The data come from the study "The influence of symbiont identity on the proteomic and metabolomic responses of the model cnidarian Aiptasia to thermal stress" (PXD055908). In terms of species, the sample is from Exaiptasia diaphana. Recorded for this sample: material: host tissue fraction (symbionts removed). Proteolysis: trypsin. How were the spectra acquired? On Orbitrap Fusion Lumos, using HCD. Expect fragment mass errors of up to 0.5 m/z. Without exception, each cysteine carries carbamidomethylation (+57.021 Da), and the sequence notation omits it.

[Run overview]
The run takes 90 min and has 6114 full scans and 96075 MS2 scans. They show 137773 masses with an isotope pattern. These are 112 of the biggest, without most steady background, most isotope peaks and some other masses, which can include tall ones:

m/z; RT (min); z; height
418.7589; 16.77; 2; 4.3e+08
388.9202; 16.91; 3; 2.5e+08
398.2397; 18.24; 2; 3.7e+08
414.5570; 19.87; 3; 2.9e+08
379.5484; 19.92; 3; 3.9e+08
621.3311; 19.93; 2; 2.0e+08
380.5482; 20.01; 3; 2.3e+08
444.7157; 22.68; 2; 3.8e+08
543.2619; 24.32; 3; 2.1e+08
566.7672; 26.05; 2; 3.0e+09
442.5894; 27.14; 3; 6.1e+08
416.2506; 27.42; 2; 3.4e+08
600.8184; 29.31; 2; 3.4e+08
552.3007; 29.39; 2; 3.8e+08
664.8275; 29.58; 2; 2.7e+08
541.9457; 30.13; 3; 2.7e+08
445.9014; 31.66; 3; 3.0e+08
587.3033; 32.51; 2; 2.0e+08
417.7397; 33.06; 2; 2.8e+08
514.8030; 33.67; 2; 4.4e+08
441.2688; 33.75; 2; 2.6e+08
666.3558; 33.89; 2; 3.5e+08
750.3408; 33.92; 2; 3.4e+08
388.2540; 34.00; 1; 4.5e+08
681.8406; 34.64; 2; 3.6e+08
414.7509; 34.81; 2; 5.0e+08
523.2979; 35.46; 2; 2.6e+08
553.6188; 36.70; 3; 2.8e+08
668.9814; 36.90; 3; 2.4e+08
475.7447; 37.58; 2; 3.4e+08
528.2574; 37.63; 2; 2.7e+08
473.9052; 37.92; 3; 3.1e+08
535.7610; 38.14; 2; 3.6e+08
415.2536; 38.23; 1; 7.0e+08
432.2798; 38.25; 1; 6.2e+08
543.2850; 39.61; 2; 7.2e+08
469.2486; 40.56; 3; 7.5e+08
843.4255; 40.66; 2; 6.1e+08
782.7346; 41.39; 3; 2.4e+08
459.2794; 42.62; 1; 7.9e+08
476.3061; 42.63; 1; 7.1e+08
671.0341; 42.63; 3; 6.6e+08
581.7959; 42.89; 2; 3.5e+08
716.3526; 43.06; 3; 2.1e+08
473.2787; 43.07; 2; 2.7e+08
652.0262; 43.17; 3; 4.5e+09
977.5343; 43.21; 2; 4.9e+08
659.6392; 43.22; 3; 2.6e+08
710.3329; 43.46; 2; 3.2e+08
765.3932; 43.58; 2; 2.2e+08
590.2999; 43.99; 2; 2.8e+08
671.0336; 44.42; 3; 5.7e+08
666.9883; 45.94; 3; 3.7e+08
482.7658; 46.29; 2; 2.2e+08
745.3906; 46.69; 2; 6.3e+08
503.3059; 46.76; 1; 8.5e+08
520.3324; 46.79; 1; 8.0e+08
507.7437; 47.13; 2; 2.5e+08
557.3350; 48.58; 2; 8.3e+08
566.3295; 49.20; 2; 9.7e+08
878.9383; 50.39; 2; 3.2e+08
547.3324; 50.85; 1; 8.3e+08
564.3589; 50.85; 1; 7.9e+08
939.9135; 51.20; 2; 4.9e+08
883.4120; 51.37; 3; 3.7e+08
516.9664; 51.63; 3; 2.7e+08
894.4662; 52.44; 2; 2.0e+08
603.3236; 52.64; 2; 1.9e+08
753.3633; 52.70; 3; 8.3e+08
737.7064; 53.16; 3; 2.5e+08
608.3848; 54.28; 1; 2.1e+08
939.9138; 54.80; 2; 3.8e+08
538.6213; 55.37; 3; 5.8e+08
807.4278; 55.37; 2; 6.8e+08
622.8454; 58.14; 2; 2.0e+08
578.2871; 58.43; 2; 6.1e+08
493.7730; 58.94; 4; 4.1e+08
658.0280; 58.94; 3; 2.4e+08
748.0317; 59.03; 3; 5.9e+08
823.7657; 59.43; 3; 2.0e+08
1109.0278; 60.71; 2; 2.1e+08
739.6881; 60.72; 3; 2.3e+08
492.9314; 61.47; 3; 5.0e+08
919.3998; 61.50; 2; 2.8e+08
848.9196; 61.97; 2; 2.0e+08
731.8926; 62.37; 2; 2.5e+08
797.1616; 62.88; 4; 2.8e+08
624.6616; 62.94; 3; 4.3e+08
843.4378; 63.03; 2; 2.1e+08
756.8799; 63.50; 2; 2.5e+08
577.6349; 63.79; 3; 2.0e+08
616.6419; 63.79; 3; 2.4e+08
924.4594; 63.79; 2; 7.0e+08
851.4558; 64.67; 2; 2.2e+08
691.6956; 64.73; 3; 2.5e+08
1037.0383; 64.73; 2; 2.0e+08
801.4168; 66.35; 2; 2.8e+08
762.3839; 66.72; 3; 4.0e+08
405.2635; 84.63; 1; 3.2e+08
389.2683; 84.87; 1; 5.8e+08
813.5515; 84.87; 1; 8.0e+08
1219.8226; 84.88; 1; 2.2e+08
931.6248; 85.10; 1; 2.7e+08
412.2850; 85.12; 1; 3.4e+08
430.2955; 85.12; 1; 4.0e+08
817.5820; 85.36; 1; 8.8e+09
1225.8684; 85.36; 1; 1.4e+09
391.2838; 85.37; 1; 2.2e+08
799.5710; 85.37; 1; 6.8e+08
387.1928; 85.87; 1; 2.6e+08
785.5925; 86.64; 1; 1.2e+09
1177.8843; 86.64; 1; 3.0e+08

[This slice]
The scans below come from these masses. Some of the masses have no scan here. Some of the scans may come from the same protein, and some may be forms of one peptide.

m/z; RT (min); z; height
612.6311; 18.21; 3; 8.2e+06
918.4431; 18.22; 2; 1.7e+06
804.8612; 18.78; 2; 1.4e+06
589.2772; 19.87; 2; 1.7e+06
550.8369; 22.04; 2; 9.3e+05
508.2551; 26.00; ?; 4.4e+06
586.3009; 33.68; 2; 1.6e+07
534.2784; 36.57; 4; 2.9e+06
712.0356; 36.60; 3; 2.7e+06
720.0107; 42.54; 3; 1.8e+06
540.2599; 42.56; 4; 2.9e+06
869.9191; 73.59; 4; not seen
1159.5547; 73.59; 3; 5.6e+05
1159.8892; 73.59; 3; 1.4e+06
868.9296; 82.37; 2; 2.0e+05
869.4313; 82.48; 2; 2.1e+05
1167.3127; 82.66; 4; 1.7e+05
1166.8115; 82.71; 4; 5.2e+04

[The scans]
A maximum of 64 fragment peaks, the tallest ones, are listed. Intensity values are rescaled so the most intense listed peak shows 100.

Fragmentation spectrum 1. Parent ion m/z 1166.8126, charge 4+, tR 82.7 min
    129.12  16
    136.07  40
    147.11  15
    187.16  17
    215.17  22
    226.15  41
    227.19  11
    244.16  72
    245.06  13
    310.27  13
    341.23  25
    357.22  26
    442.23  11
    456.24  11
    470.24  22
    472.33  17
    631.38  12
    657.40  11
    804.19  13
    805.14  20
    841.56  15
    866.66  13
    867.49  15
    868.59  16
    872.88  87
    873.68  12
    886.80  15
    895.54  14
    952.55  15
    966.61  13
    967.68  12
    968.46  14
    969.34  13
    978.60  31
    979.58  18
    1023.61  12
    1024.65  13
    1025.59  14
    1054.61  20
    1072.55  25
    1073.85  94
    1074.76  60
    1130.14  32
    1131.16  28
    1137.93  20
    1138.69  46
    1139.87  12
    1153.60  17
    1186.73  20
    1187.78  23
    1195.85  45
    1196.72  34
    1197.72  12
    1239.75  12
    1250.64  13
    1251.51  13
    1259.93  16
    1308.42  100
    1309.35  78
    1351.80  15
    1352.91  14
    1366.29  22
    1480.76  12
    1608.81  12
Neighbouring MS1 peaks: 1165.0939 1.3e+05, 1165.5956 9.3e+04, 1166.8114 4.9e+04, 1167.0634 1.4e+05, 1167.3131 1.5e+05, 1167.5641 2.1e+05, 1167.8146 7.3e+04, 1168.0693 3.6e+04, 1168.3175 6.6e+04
Best candidate: ITIEEALAHPYLEQYYDPQDEPIAEEPFRFETELDDLPK (prob. 0.99)
From: Mitogen-activated protein kinase (A0A913XSQ5)
Explained peaks: 147.11 -> y1, 244.16 -> y2, 357.22 -> y3, 472.33 -> y4, 804.19 -> y13++, 868.59 -> y14++, 1308.42 -> y22++, 872.88 -> y22+++, 215.17 -> b2, 657.40 -> b6, 841.56 -> b8, 978.60 -> b9, 1351.80 -> b12, 1480.76 -> b13, 1608.81 -> b14, 805.14 -> b14++, 886.80 -> b15++, 129.12 -> y1-H2O, 226.15 -> y2-H2O, 310.27 -> b3-H2O, 187.16 -> a2, 968.46 -> y16++ or b16++, 1073.85 -> y18++ or b18++, 1137.93 -> y19++ or b19++, 1186.73 -> b20-H2O++ or y20-H2O++, 1195.85 -> y20++ or b20++, 1259.93 -> y21++ or b21++, 136.07 -> imm(Y), 979.58 -> b9 13C, 1352.91 -> b12 13C

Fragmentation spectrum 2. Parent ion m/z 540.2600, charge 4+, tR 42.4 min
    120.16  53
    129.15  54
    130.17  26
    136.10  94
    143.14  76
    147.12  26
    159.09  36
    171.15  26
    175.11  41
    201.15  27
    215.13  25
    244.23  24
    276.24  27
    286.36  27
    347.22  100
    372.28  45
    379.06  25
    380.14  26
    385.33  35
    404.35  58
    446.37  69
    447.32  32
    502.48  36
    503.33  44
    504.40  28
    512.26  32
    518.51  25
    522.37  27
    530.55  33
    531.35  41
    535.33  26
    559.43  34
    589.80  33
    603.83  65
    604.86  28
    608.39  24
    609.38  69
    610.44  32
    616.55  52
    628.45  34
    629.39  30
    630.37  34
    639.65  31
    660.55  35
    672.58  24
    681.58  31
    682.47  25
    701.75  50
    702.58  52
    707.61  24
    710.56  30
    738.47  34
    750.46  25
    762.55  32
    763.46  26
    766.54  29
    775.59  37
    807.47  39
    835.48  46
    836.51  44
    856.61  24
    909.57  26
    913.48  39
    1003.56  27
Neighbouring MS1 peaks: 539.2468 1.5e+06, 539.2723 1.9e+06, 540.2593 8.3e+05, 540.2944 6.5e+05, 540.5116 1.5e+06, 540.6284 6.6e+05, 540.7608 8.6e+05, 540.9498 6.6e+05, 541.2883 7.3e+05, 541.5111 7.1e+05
Best candidate: VADPEHDHTGFLTEYVATR (prob. 0.99)
From: Mitogen-activated protein kinase (A0A913XSQ5)
Explained peaks: 175.11 -> y1, 276.24 -> y2, 347.22 -> y3, 446.37 -> y4, 609.38 -> y5, 738.47 -> y6, 171.15 -> b2, 286.36 -> b3, 512.26 -> b5, 530.55 -> b10++, 603.83 -> b11++, 660.55 -> b12++, 775.59 -> b14++, 766.54 -> b14-H2O++, 143.14 -> a2, 120.16 -> imm(F), 136.10 -> imm(Y), 610.44 -> y5 13C

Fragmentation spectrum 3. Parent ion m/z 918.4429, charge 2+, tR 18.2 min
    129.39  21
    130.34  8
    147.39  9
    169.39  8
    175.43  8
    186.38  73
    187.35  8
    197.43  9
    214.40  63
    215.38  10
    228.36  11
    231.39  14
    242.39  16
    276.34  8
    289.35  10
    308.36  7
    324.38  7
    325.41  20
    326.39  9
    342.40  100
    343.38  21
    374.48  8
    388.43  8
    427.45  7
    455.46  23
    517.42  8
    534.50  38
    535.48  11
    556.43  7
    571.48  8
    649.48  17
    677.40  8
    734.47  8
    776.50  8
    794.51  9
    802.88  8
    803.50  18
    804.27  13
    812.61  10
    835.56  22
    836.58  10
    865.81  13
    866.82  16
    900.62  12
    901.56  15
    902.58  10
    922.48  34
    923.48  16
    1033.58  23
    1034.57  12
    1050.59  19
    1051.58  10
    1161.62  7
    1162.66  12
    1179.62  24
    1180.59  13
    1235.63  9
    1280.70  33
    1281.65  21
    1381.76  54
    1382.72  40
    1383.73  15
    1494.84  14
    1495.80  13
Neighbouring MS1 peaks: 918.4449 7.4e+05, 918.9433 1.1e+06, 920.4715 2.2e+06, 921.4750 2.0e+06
Best candidate: NVQITTEQSGEDCKVK (prob. 0.99)
From: Uncharacterized protein (A0A913X7A3)
Explained peaks: 147.39 -> y1, 374.48 -> y3, 534.50 -> y4, 649.48 -> y5, 835.56 -> y7, 922.48 -> y8, 1050.59 -> y9, 1179.62 -> y10, 1280.70 -> y11, 1381.76 -> y12, 1494.84 -> y13, 214.40 -> b2, 342.40 -> b3, 455.46 -> b4, 556.43 -> b5, 228.36 -> y2-H2O, 517.42 -> y4-NH3, 1033.58 -> y9-NH3, 1161.62 -> y10-H2O, 1162.66 -> y10-NH3, 324.38 -> b3-H2O, 325.41 -> b3-NH3, 186.38 -> a2, 427.45 -> a4, 535.48 -> y4 13C, 836.58 -> y7 13C, 923.48 -> y8 13C, 1034.57 -> y9-NH3 13C, 1051.58 -> y9 13C, 1180.59 -> y10 13C, 1281.65 -> y11 13C, 1382.72 -> y12 13C, 1495.80 -> y13 13C

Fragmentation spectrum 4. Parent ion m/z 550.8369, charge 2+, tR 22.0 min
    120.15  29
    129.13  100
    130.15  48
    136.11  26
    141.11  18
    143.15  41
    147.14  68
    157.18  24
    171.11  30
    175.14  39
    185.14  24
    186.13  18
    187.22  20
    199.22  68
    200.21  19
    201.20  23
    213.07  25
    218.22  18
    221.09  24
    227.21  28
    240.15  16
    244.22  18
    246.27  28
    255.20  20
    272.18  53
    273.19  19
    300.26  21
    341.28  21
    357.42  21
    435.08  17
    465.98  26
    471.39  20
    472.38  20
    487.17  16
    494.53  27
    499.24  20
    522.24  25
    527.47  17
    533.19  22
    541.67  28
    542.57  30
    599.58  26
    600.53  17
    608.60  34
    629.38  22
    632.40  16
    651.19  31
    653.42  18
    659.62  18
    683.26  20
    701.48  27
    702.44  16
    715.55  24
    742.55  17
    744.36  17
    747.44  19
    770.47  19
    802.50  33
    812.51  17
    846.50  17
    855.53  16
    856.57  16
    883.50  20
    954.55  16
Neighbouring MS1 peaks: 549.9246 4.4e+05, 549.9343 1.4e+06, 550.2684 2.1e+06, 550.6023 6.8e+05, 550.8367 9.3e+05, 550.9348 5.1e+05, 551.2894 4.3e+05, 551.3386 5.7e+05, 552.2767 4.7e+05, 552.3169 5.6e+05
Best candidate: GLTKNDILVK (prob. 0.99)
From: Uncharacterized protein (A0A913X7A3)
Explained peaks: 147.14 -> y1, 246.27 -> y2, 472.38 -> y4, 701.48 -> y6, 465.98 -> y8++, 171.11 -> b2, 272.18 -> b3, 629.38 -> b6, 742.55 -> b7, 855.53 -> b8, 954.55 -> b9, 129.13 -> y1-H2O, 341.28 -> y3-H2O, 812.51 -> y7-NH3, 143.15 -> a2, 244.22 -> a3, 702.44 -> y6 13C

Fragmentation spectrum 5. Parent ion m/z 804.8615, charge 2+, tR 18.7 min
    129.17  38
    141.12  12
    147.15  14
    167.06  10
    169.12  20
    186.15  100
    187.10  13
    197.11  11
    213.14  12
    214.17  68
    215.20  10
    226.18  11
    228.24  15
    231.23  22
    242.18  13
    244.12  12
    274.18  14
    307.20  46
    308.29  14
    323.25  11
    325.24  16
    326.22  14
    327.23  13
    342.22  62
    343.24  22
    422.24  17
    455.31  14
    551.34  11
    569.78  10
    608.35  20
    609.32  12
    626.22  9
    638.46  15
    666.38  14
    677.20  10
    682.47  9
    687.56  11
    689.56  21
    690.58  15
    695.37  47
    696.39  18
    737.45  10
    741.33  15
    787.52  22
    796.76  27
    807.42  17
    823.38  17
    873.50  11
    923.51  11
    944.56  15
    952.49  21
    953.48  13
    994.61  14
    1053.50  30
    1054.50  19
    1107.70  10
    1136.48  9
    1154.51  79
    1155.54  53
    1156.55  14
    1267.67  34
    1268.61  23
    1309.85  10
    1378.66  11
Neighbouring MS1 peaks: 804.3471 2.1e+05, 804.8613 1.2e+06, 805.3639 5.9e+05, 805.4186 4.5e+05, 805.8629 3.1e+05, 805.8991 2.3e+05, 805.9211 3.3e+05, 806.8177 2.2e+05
Against scan 3, the neutral mass is about 227.16 Da lighter. Shared peaks include that scan's b2, b3, b4 and y1. Moved by the same mass: that scan's y4 to 307.20 (y2 here), y5 to 422.24 (y3 here), y7 to 608.35 (y5 here), y8 to 695.37 (y6 here), y9 to 823.38 (y7 here).
Best candidate: NVQITTEQSGEDCK (prob. 0.99)
From: Uncharacterized protein (A0A913X7A3)
Explained peaks: 147.15 -> y1, 307.20 -> y2, 422.24 -> y3, 551.34 -> y4, 608.35 -> y5, 695.37 -> y6, 823.38 -> y7, 952.49 -> y8, 1053.50 -> y9, 1154.51 -> y10, 1267.67 -> y11, 214.17 -> b2, 342.22 -> b3, 455.31 -> b4, 129.17 -> y1-H2O, 1136.48 -> y10-H2O, 1378.66 -> y12-NH3, 197.11 -> b2-NH3, 325.24 -> b3-NH3, 186.15 -> a2, 696.39 -> y6 13C, 953.48 -> y8 13C, 1054.50 -> y9 13C, 1155.54 -> y10 13C, 1268.61 -> y11 13C

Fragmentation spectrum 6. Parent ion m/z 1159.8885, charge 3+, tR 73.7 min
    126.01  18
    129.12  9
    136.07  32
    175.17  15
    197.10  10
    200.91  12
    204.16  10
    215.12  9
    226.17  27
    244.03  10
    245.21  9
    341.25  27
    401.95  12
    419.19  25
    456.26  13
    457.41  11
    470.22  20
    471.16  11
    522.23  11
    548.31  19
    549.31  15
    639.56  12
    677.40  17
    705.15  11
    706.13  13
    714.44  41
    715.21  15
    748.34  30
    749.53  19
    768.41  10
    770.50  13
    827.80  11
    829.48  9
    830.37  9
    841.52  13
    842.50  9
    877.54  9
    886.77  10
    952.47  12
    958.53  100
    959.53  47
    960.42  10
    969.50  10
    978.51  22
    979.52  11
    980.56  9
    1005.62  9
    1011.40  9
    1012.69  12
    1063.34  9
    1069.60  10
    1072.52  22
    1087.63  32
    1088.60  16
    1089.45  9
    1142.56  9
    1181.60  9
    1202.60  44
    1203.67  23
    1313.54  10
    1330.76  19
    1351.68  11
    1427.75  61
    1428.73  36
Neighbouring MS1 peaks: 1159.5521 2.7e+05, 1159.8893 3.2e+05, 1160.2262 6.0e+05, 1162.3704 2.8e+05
Best candidate: ITIEEALAHPYLEQYYDPQDEPIAEEPFR picked at isotope +1 (prob. 0.99)
From: Mitogen-activated protein kinase (A0A913XSQ5)
Explained peaks: 175.17 -> y1, 419.19 -> y3, 548.31 -> y4, 677.40 -> y5, 748.34 -> y6, 958.53 -> y8, 1087.63 -> y9, 1202.60 -> y10, 1330.76 -> y11, 1427.75 -> y12, 714.44 -> y12++, 215.12 -> b2, 770.50 -> b7, 841.52 -> b8, 978.51 -> b9, 1351.68 -> b12, 886.77 -> b15++, 1069.60 -> y9-H2O, 197.10 -> b2-H2O, 877.54 -> b15-H2O++, 136.07 -> imm(Y), 959.53 -> y8 13C, 979.52 -> b9 13C, 1088.60 -> y9 13C, 1203.67 -> y10 13C, 1428.73 -> y12 13C

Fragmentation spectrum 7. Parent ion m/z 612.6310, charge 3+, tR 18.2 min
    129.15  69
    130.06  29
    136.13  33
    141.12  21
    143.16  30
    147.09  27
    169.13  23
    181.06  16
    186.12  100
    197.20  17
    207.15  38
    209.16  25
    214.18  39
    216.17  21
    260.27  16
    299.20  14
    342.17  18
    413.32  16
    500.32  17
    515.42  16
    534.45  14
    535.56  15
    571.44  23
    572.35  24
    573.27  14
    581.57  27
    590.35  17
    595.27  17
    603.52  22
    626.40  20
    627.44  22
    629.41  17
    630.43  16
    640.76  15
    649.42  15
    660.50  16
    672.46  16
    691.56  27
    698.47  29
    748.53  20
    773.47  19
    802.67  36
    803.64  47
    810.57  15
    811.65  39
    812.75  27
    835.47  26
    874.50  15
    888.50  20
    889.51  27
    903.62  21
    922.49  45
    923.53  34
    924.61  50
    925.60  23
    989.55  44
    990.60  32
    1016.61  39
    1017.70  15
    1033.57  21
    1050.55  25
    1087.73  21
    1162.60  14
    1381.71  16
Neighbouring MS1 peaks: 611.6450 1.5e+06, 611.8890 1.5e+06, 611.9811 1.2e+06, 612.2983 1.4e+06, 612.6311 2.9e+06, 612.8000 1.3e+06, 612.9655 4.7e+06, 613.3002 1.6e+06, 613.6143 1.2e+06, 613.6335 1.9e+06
Same neutral mass as scan 3, at another charge and at about the same time. The peaks in common include scan 3's b3, y1, y4, y5, y7, y8, y9 and y12.
Best candidate: NVQITTEQSGEDCKVK (prob. 0.99)
From: Uncharacterized protein (A0A913X7A3)
Explained peaks: 147.09 -> y1, 534.45 -> y4, 649.42 -> y5, 835.47 -> y7, 922.49 -> y8, 1050.55 -> y9, 590.35 -> y10++, 640.76 -> y11++, 1381.71 -> y12, 691.56 -> y12++, 811.65 -> y14++, 214.18 -> b2, 342.17 -> b3, 129.15 -> y1-H2O, 1162.60 -> y10-NH3, 197.20 -> b2-NH3, 186.12 -> a2, 629.41 -> a6, 923.53 -> y8 13C

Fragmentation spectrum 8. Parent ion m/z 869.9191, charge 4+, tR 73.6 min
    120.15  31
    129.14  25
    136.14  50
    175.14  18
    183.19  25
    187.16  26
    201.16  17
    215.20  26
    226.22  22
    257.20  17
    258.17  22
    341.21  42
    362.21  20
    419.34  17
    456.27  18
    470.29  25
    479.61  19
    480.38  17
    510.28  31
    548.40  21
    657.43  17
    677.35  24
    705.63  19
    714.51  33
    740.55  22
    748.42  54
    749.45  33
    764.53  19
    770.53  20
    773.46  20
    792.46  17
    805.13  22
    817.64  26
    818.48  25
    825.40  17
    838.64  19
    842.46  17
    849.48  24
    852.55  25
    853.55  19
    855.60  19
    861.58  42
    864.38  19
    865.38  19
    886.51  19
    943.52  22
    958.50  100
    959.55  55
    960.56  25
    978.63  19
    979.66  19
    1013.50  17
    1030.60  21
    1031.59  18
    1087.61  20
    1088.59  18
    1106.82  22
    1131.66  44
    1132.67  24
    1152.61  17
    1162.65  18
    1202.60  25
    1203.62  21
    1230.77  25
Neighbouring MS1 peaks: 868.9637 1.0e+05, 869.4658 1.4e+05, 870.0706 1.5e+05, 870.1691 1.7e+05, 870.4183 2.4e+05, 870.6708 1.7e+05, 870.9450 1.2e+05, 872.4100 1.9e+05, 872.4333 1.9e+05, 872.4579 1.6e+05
Relative to scan 1, this peptide measures about 1187.57 Da lighter. Shared peaks include scan 1's b2, b6, b9, b14++ and b15++. Moved by the same mass, divided by the ion's charge: that scan's y22++ to 714.51 (y12++ here).
Best candidate: ITIEEALAHPYLEQYYDPQDEPIAEEPFR (prob. 0.99)
From: Mitogen-activated protein kinase (A0A913XSQ5)
Explained peaks: 175.14 -> y1, 419.34 -> y3, 548.40 -> y4, 677.35 -> y5, 748.42 -> y6, 861.58 -> y7, 958.50 -> y8, 1087.61 -> y9, 1202.60 -> y10, 714.51 -> y12++, 215.20 -> b2, 657.43 -> b6, 770.53 -> b7, 978.63 -> b9, 805.13 -> b14++, 886.51 -> b15++, 187.16 -> a2, 120.15 -> imm(F), 136.14 -> imm(Y), 749.45 -> y6 13C, 959.55 -> y8 13C, 1088.59 -> y9 13C, 1203.62 -> y10 13C

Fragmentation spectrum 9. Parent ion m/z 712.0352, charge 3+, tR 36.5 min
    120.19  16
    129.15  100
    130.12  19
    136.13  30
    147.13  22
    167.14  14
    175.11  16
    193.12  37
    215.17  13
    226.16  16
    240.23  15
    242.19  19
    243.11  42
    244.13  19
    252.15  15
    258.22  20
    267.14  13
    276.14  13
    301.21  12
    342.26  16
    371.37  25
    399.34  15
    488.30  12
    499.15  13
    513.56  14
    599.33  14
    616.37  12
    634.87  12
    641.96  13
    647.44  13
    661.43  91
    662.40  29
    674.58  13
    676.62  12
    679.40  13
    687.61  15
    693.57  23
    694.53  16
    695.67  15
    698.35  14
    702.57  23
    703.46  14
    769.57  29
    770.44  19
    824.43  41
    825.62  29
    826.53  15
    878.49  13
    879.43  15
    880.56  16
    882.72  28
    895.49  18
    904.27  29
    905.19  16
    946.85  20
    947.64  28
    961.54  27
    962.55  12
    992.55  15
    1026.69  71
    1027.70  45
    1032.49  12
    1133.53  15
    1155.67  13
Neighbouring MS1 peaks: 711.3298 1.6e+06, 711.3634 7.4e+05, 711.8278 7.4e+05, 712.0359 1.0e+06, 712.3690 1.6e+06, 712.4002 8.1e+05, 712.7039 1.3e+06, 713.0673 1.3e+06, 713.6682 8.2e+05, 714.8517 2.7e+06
Best candidate: LKELIFQETAHYPSSGASR (prob. 0.99)
From: Mitogen-activated protein kinase (A0A913XSQ5)
Explained peaks: 175.11 -> y1, 167.14 -> y3++, 661.43 -> y7, 824.43 -> y8, 961.54 -> y9, 1032.49 -> y10, 1133.53 -> y11, 769.57 -> y14++, 882.72 -> y16++, 242.19 -> b2, 371.37 -> b3, 243.11 -> b4++, 1155.67 -> b10-H2O, 120.19 -> imm(F), 136.13 -> imm(Y), 662.40 -> y7 13C, 962.55 -> y9 13C

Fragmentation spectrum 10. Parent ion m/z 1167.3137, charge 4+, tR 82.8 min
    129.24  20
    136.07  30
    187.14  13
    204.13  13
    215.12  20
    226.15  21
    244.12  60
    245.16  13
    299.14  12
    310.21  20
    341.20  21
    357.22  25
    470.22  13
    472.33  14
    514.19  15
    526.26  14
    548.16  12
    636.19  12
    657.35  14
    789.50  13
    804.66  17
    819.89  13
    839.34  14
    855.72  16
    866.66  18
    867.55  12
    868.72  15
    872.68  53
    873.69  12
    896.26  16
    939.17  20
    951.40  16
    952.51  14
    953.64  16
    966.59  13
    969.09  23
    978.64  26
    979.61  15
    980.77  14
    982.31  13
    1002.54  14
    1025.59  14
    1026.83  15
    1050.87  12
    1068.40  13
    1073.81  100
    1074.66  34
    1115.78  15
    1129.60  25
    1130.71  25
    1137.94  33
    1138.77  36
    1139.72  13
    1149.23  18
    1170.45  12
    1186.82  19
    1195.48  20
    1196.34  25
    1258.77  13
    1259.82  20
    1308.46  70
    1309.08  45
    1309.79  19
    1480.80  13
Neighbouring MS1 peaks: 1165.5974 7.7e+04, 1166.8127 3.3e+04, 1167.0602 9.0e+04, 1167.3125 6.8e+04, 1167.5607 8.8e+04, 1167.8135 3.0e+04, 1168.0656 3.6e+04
Best candidate: ITIEEALAHPYLEQYYDPQDEPIAEEPFRFETELDDLPK picked at isotope +2 (prob. 0.90)
From: Mitogen-activated protein kinase (A0A913XSQ5)
Explained peaks: 244.12 -> y2, 357.22 -> y3, 472.33 -> y4, 1259.82 -> y21++, 872.68 -> y22+++, 215.12 -> b2, 657.35 -> b6, 978.64 -> b9, 1480.80 -> b13, 1309.08 -> b22++, 226.15 -> y2-H2O, 310.21 -> b3-H2O, 187.14 -> a2, 1073.81 -> y18++ or b18++, 1137.94 -> b19++ or y19++, 1195.48 -> y20++ or b20++, 136.07 -> imm(Y), 979.61 -> b9 13C

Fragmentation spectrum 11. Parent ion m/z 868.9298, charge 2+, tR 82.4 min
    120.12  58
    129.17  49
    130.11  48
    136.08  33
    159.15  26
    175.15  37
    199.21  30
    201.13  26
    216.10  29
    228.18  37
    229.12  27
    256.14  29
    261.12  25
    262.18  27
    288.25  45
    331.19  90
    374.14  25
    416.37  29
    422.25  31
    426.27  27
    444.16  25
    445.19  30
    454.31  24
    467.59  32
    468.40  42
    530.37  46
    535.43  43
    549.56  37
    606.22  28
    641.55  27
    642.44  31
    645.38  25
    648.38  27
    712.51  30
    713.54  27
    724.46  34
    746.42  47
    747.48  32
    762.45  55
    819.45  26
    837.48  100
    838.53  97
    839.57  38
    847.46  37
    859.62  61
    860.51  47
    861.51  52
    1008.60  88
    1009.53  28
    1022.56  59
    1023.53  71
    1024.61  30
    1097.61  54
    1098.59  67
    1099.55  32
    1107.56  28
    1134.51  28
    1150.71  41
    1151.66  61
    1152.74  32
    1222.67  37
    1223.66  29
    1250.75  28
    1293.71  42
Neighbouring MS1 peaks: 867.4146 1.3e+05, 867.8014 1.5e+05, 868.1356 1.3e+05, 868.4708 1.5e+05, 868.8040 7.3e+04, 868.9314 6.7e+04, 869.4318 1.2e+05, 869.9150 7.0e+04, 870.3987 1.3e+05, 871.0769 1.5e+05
Best candidate: TNDLADVFVNLLCDK (prob. 0.99)
From: Putative WW-binding domain-containing protein (A0A913YTJ4)
Explained peaks: 262.18 -> y2, 422.25 -> y3, 535.43 -> y4, 648.38 -> y5, 762.45 -> y6, 861.51 -> y7, 1008.60 -> y8, 1107.56 -> y9, 1222.67 -> y10, 1293.71 -> y11, 216.10 -> b2, 331.19 -> b3, 444.16 -> b4, 129.17 -> y1-H2O, 199.21 -> b2-NH3, 426.27 -> b4-H2O, 416.37 -> a4, 120.12 -> imm(F), 1009.53 -> y8 13C, 1223.66 -> y10 13C

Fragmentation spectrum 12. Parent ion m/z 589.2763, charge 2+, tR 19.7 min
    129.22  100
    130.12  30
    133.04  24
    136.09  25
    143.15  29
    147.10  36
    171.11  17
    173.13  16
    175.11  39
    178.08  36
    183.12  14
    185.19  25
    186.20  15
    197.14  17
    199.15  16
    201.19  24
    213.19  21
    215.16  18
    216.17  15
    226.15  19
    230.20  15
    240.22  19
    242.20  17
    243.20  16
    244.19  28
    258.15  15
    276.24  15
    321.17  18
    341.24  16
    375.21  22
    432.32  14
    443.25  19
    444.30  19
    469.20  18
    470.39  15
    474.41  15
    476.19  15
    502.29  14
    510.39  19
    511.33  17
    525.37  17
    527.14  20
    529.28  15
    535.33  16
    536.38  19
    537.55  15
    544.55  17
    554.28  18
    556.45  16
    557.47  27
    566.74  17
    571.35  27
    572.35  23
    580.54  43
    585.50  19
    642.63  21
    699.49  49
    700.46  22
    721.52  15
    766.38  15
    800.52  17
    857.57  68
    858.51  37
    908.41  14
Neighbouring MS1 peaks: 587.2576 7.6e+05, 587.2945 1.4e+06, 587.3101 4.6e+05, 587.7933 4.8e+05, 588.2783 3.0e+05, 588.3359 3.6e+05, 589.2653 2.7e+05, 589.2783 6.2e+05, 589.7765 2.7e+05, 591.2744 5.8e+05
Best candidate: CCGTGGPITVR (prob. 0.99)
From: Uncharacterized protein (A0A913X7A3)
Explained peaks: 175.11 -> y1, 375.21 -> y3, 585.50 -> y5, 642.63 -> y6, 699.49 -> y7, 800.52 -> y8, 857.57 -> y9, 321.17 -> b2, 536.38 -> b5, 133.04 -> a1, 580.54 -> prec-H2O++, 700.46 -> y7 13C, 858.51 -> y9 13C

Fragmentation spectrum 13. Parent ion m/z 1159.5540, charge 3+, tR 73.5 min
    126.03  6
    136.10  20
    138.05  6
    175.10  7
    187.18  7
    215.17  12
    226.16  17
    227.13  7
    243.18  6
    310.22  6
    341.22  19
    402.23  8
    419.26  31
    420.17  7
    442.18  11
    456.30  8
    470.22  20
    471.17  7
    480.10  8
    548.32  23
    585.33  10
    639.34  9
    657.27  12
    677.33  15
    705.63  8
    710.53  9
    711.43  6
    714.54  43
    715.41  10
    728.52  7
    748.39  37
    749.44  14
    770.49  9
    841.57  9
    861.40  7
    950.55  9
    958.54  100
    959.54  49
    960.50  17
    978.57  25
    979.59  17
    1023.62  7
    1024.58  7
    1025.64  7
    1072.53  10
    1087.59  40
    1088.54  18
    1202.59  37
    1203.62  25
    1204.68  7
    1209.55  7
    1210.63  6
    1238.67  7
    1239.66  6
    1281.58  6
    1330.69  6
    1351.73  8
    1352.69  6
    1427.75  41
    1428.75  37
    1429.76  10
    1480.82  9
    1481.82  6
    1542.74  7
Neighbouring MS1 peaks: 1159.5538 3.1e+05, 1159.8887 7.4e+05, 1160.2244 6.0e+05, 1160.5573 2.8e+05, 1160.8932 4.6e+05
The same neutral mass as scan 8, in a different charge state and at about the same time. Recurring here: that scan's y4, y5, y6, y7, y8, y9, y10 and y12++.
Best candidate: ITIEEALAHPYLEQYYDPQDEPIAEEPFR (prob. 0.99)
From: Mitogen-activated protein kinase (A0A913XSQ5)
Explained peaks: 175.10 -> y1, 419.26 -> y3, 548.32 -> y4, 677.33 -> y5, 748.39 -> y6, 861.40 -> y7, 958.54 -> y8, 480.10 -> y8++, 1087.59 -> y9, 1202.59 -> y10, 1330.69 -> y11, 1427.75 -> y12, 714.54 -> y12++, 1542.74 -> y13, 215.17 -> b2, 657.27 -> b6, 770.49 -> b7, 841.57 -> b8, 978.57 -> b9, 1238.67 -> b11, 1351.73 -> b12, 1480.82 -> b13, 1025.64 -> b17++, 402.23 -> y3-NH3, 310.22 -> b3-H2O, 639.34 -> b6-H2O, 187.18 -> a2, 950.55 -> a9, 136.10 -> imm(Y), 420.17 -> y3 13C, 749.44 -> y6 13C, 959.54 -> y8 13C, 979.59 -> b9 13C, 1088.54 -> y9 13C, 1203.62 -> y10 13C, 1239.66 -> b11 13C, 1352.69 -> b12 13C, 1428.75 -> y12 13C, 1481.82 -> b13 13C

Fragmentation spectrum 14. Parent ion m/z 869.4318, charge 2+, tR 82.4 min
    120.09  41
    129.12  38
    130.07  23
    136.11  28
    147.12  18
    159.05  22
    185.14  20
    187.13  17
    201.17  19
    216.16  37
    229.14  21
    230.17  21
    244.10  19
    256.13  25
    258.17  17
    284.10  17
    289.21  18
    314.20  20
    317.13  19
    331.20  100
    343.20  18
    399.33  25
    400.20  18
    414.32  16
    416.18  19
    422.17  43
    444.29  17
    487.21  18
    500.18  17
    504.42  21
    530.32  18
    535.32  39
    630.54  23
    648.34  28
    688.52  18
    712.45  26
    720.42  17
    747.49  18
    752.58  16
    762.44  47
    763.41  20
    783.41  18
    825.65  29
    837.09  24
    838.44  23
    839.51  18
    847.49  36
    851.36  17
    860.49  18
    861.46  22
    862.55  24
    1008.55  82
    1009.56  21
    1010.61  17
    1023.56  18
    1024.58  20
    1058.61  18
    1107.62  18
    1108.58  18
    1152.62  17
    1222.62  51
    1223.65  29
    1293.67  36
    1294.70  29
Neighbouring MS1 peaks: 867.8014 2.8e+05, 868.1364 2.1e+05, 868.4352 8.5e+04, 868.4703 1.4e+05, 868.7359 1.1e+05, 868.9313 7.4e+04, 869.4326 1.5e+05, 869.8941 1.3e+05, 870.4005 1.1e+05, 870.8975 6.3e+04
Best candidate: TNDLADVFVNLLCDK picked at isotope +1 (prob. 0.99)
From: Putative WW-binding domain-containing protein (A0A913YTJ4)
Explained peaks: 147.12 -> y1, 422.17 -> y3, 535.32 -> y4, 648.34 -> y5, 762.44 -> y6, 861.46 -> y7, 1008.55 -> y8, 1107.62 -> y9, 1222.62 -> y10, 1293.67 -> y11, 216.16 -> b2, 331.20 -> b3, 444.29 -> b4, 129.12 -> y1-H2O, 314.20 -> b3-NH3, 712.45 -> b7-NH3, 416.18 -> a4, 487.21 -> a5, 120.09 -> imm(F), 763.41 -> y6 13C, 1009.56 -> y8 13C, 1223.65 -> y10 13C, 1294.70 -> y11 13C

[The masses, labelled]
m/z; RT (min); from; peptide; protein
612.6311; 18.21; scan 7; NVQITTEQSGEDCKVK; Uncharacterized protein (A0A913X7A3)
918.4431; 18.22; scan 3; NVQITTEQSGEDCKVK; Uncharacterized protein (A0A913X7A3)
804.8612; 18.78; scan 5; NVQITTEQSGEDCK; Uncharacterized protein (A0A913X7A3)
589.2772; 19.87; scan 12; CCGTGGPITVR; Uncharacterized protein (A0A913X7A3)
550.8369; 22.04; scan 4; GLTKNDILVK; Uncharacterized protein (A0A913X7A3)
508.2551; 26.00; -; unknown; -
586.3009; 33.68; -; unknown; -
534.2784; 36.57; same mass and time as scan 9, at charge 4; LKELIFQETAHYPSSGASR; Mitogen-activated protein kinase (A0A913XSQ5)
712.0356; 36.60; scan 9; LKELIFQETAHYPSSGASR; Mitogen-activated protein kinase (A0A913XSQ5)
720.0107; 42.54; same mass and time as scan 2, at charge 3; VADPEHDHTGFLTEYVATR; Mitogen-activated protein kinase (A0A913XSQ5)
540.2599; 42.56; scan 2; VADPEHDHTGFLTEYVATR; Mitogen-activated protein kinase (A0A913XSQ5)
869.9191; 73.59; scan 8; ITIEEALAHPYLEQYYDPQDEPIAEEPFR; Mitogen-activated protein kinase (A0A913XSQ5)
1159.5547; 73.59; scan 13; ITIEEALAHPYLEQYYDPQDEPIAEEPFR; Mitogen-activated protein kinase (A0A913XSQ5)
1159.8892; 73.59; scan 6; ITIEEALAHPYLEQYYDPQDEPIAEEPFR picked at isotope +1; Mitogen-activated protein kinase (A0A913XSQ5)
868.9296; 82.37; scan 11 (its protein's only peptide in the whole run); TNDLADVFVNLLCDK; Putative WW-binding domain-containing protein (A0A913YTJ4) (rests on one peptide)
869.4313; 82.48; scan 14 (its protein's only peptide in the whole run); TNDLADVFVNLLCDK picked at isotope +1; Putative WW-binding domain-containing protein (A0A913YTJ4) (rests on one peptide)
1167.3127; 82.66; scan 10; ITIEEALAHPYLEQYYDPQDEPIAEEPFRFETELDDLPK picked at isotope +2; Mitogen-activated protein kinase (A0A913XSQ5)
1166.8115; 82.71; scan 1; ITIEEALAHPYLEQYYDPQDEPIAEEPFRFETELDDLPK; Mitogen-activated protein kinase (A0A913XSQ5)

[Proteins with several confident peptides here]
- Scans 1, 2, 6, 8, 9, 10 and 13: 4 peptides of Mitogen-activated protein kinase (A0A913XSQ5). These scans cover residues 170-188, 299-337 and 340-358 of its 359 residues.
- Scans 3, 4, 5, 7 and 12: 4 peptides of Uncharacterized protein (A0A913X7A3). These scans cover residues 120-135, 143-152 and 194-204 of its 265 residues.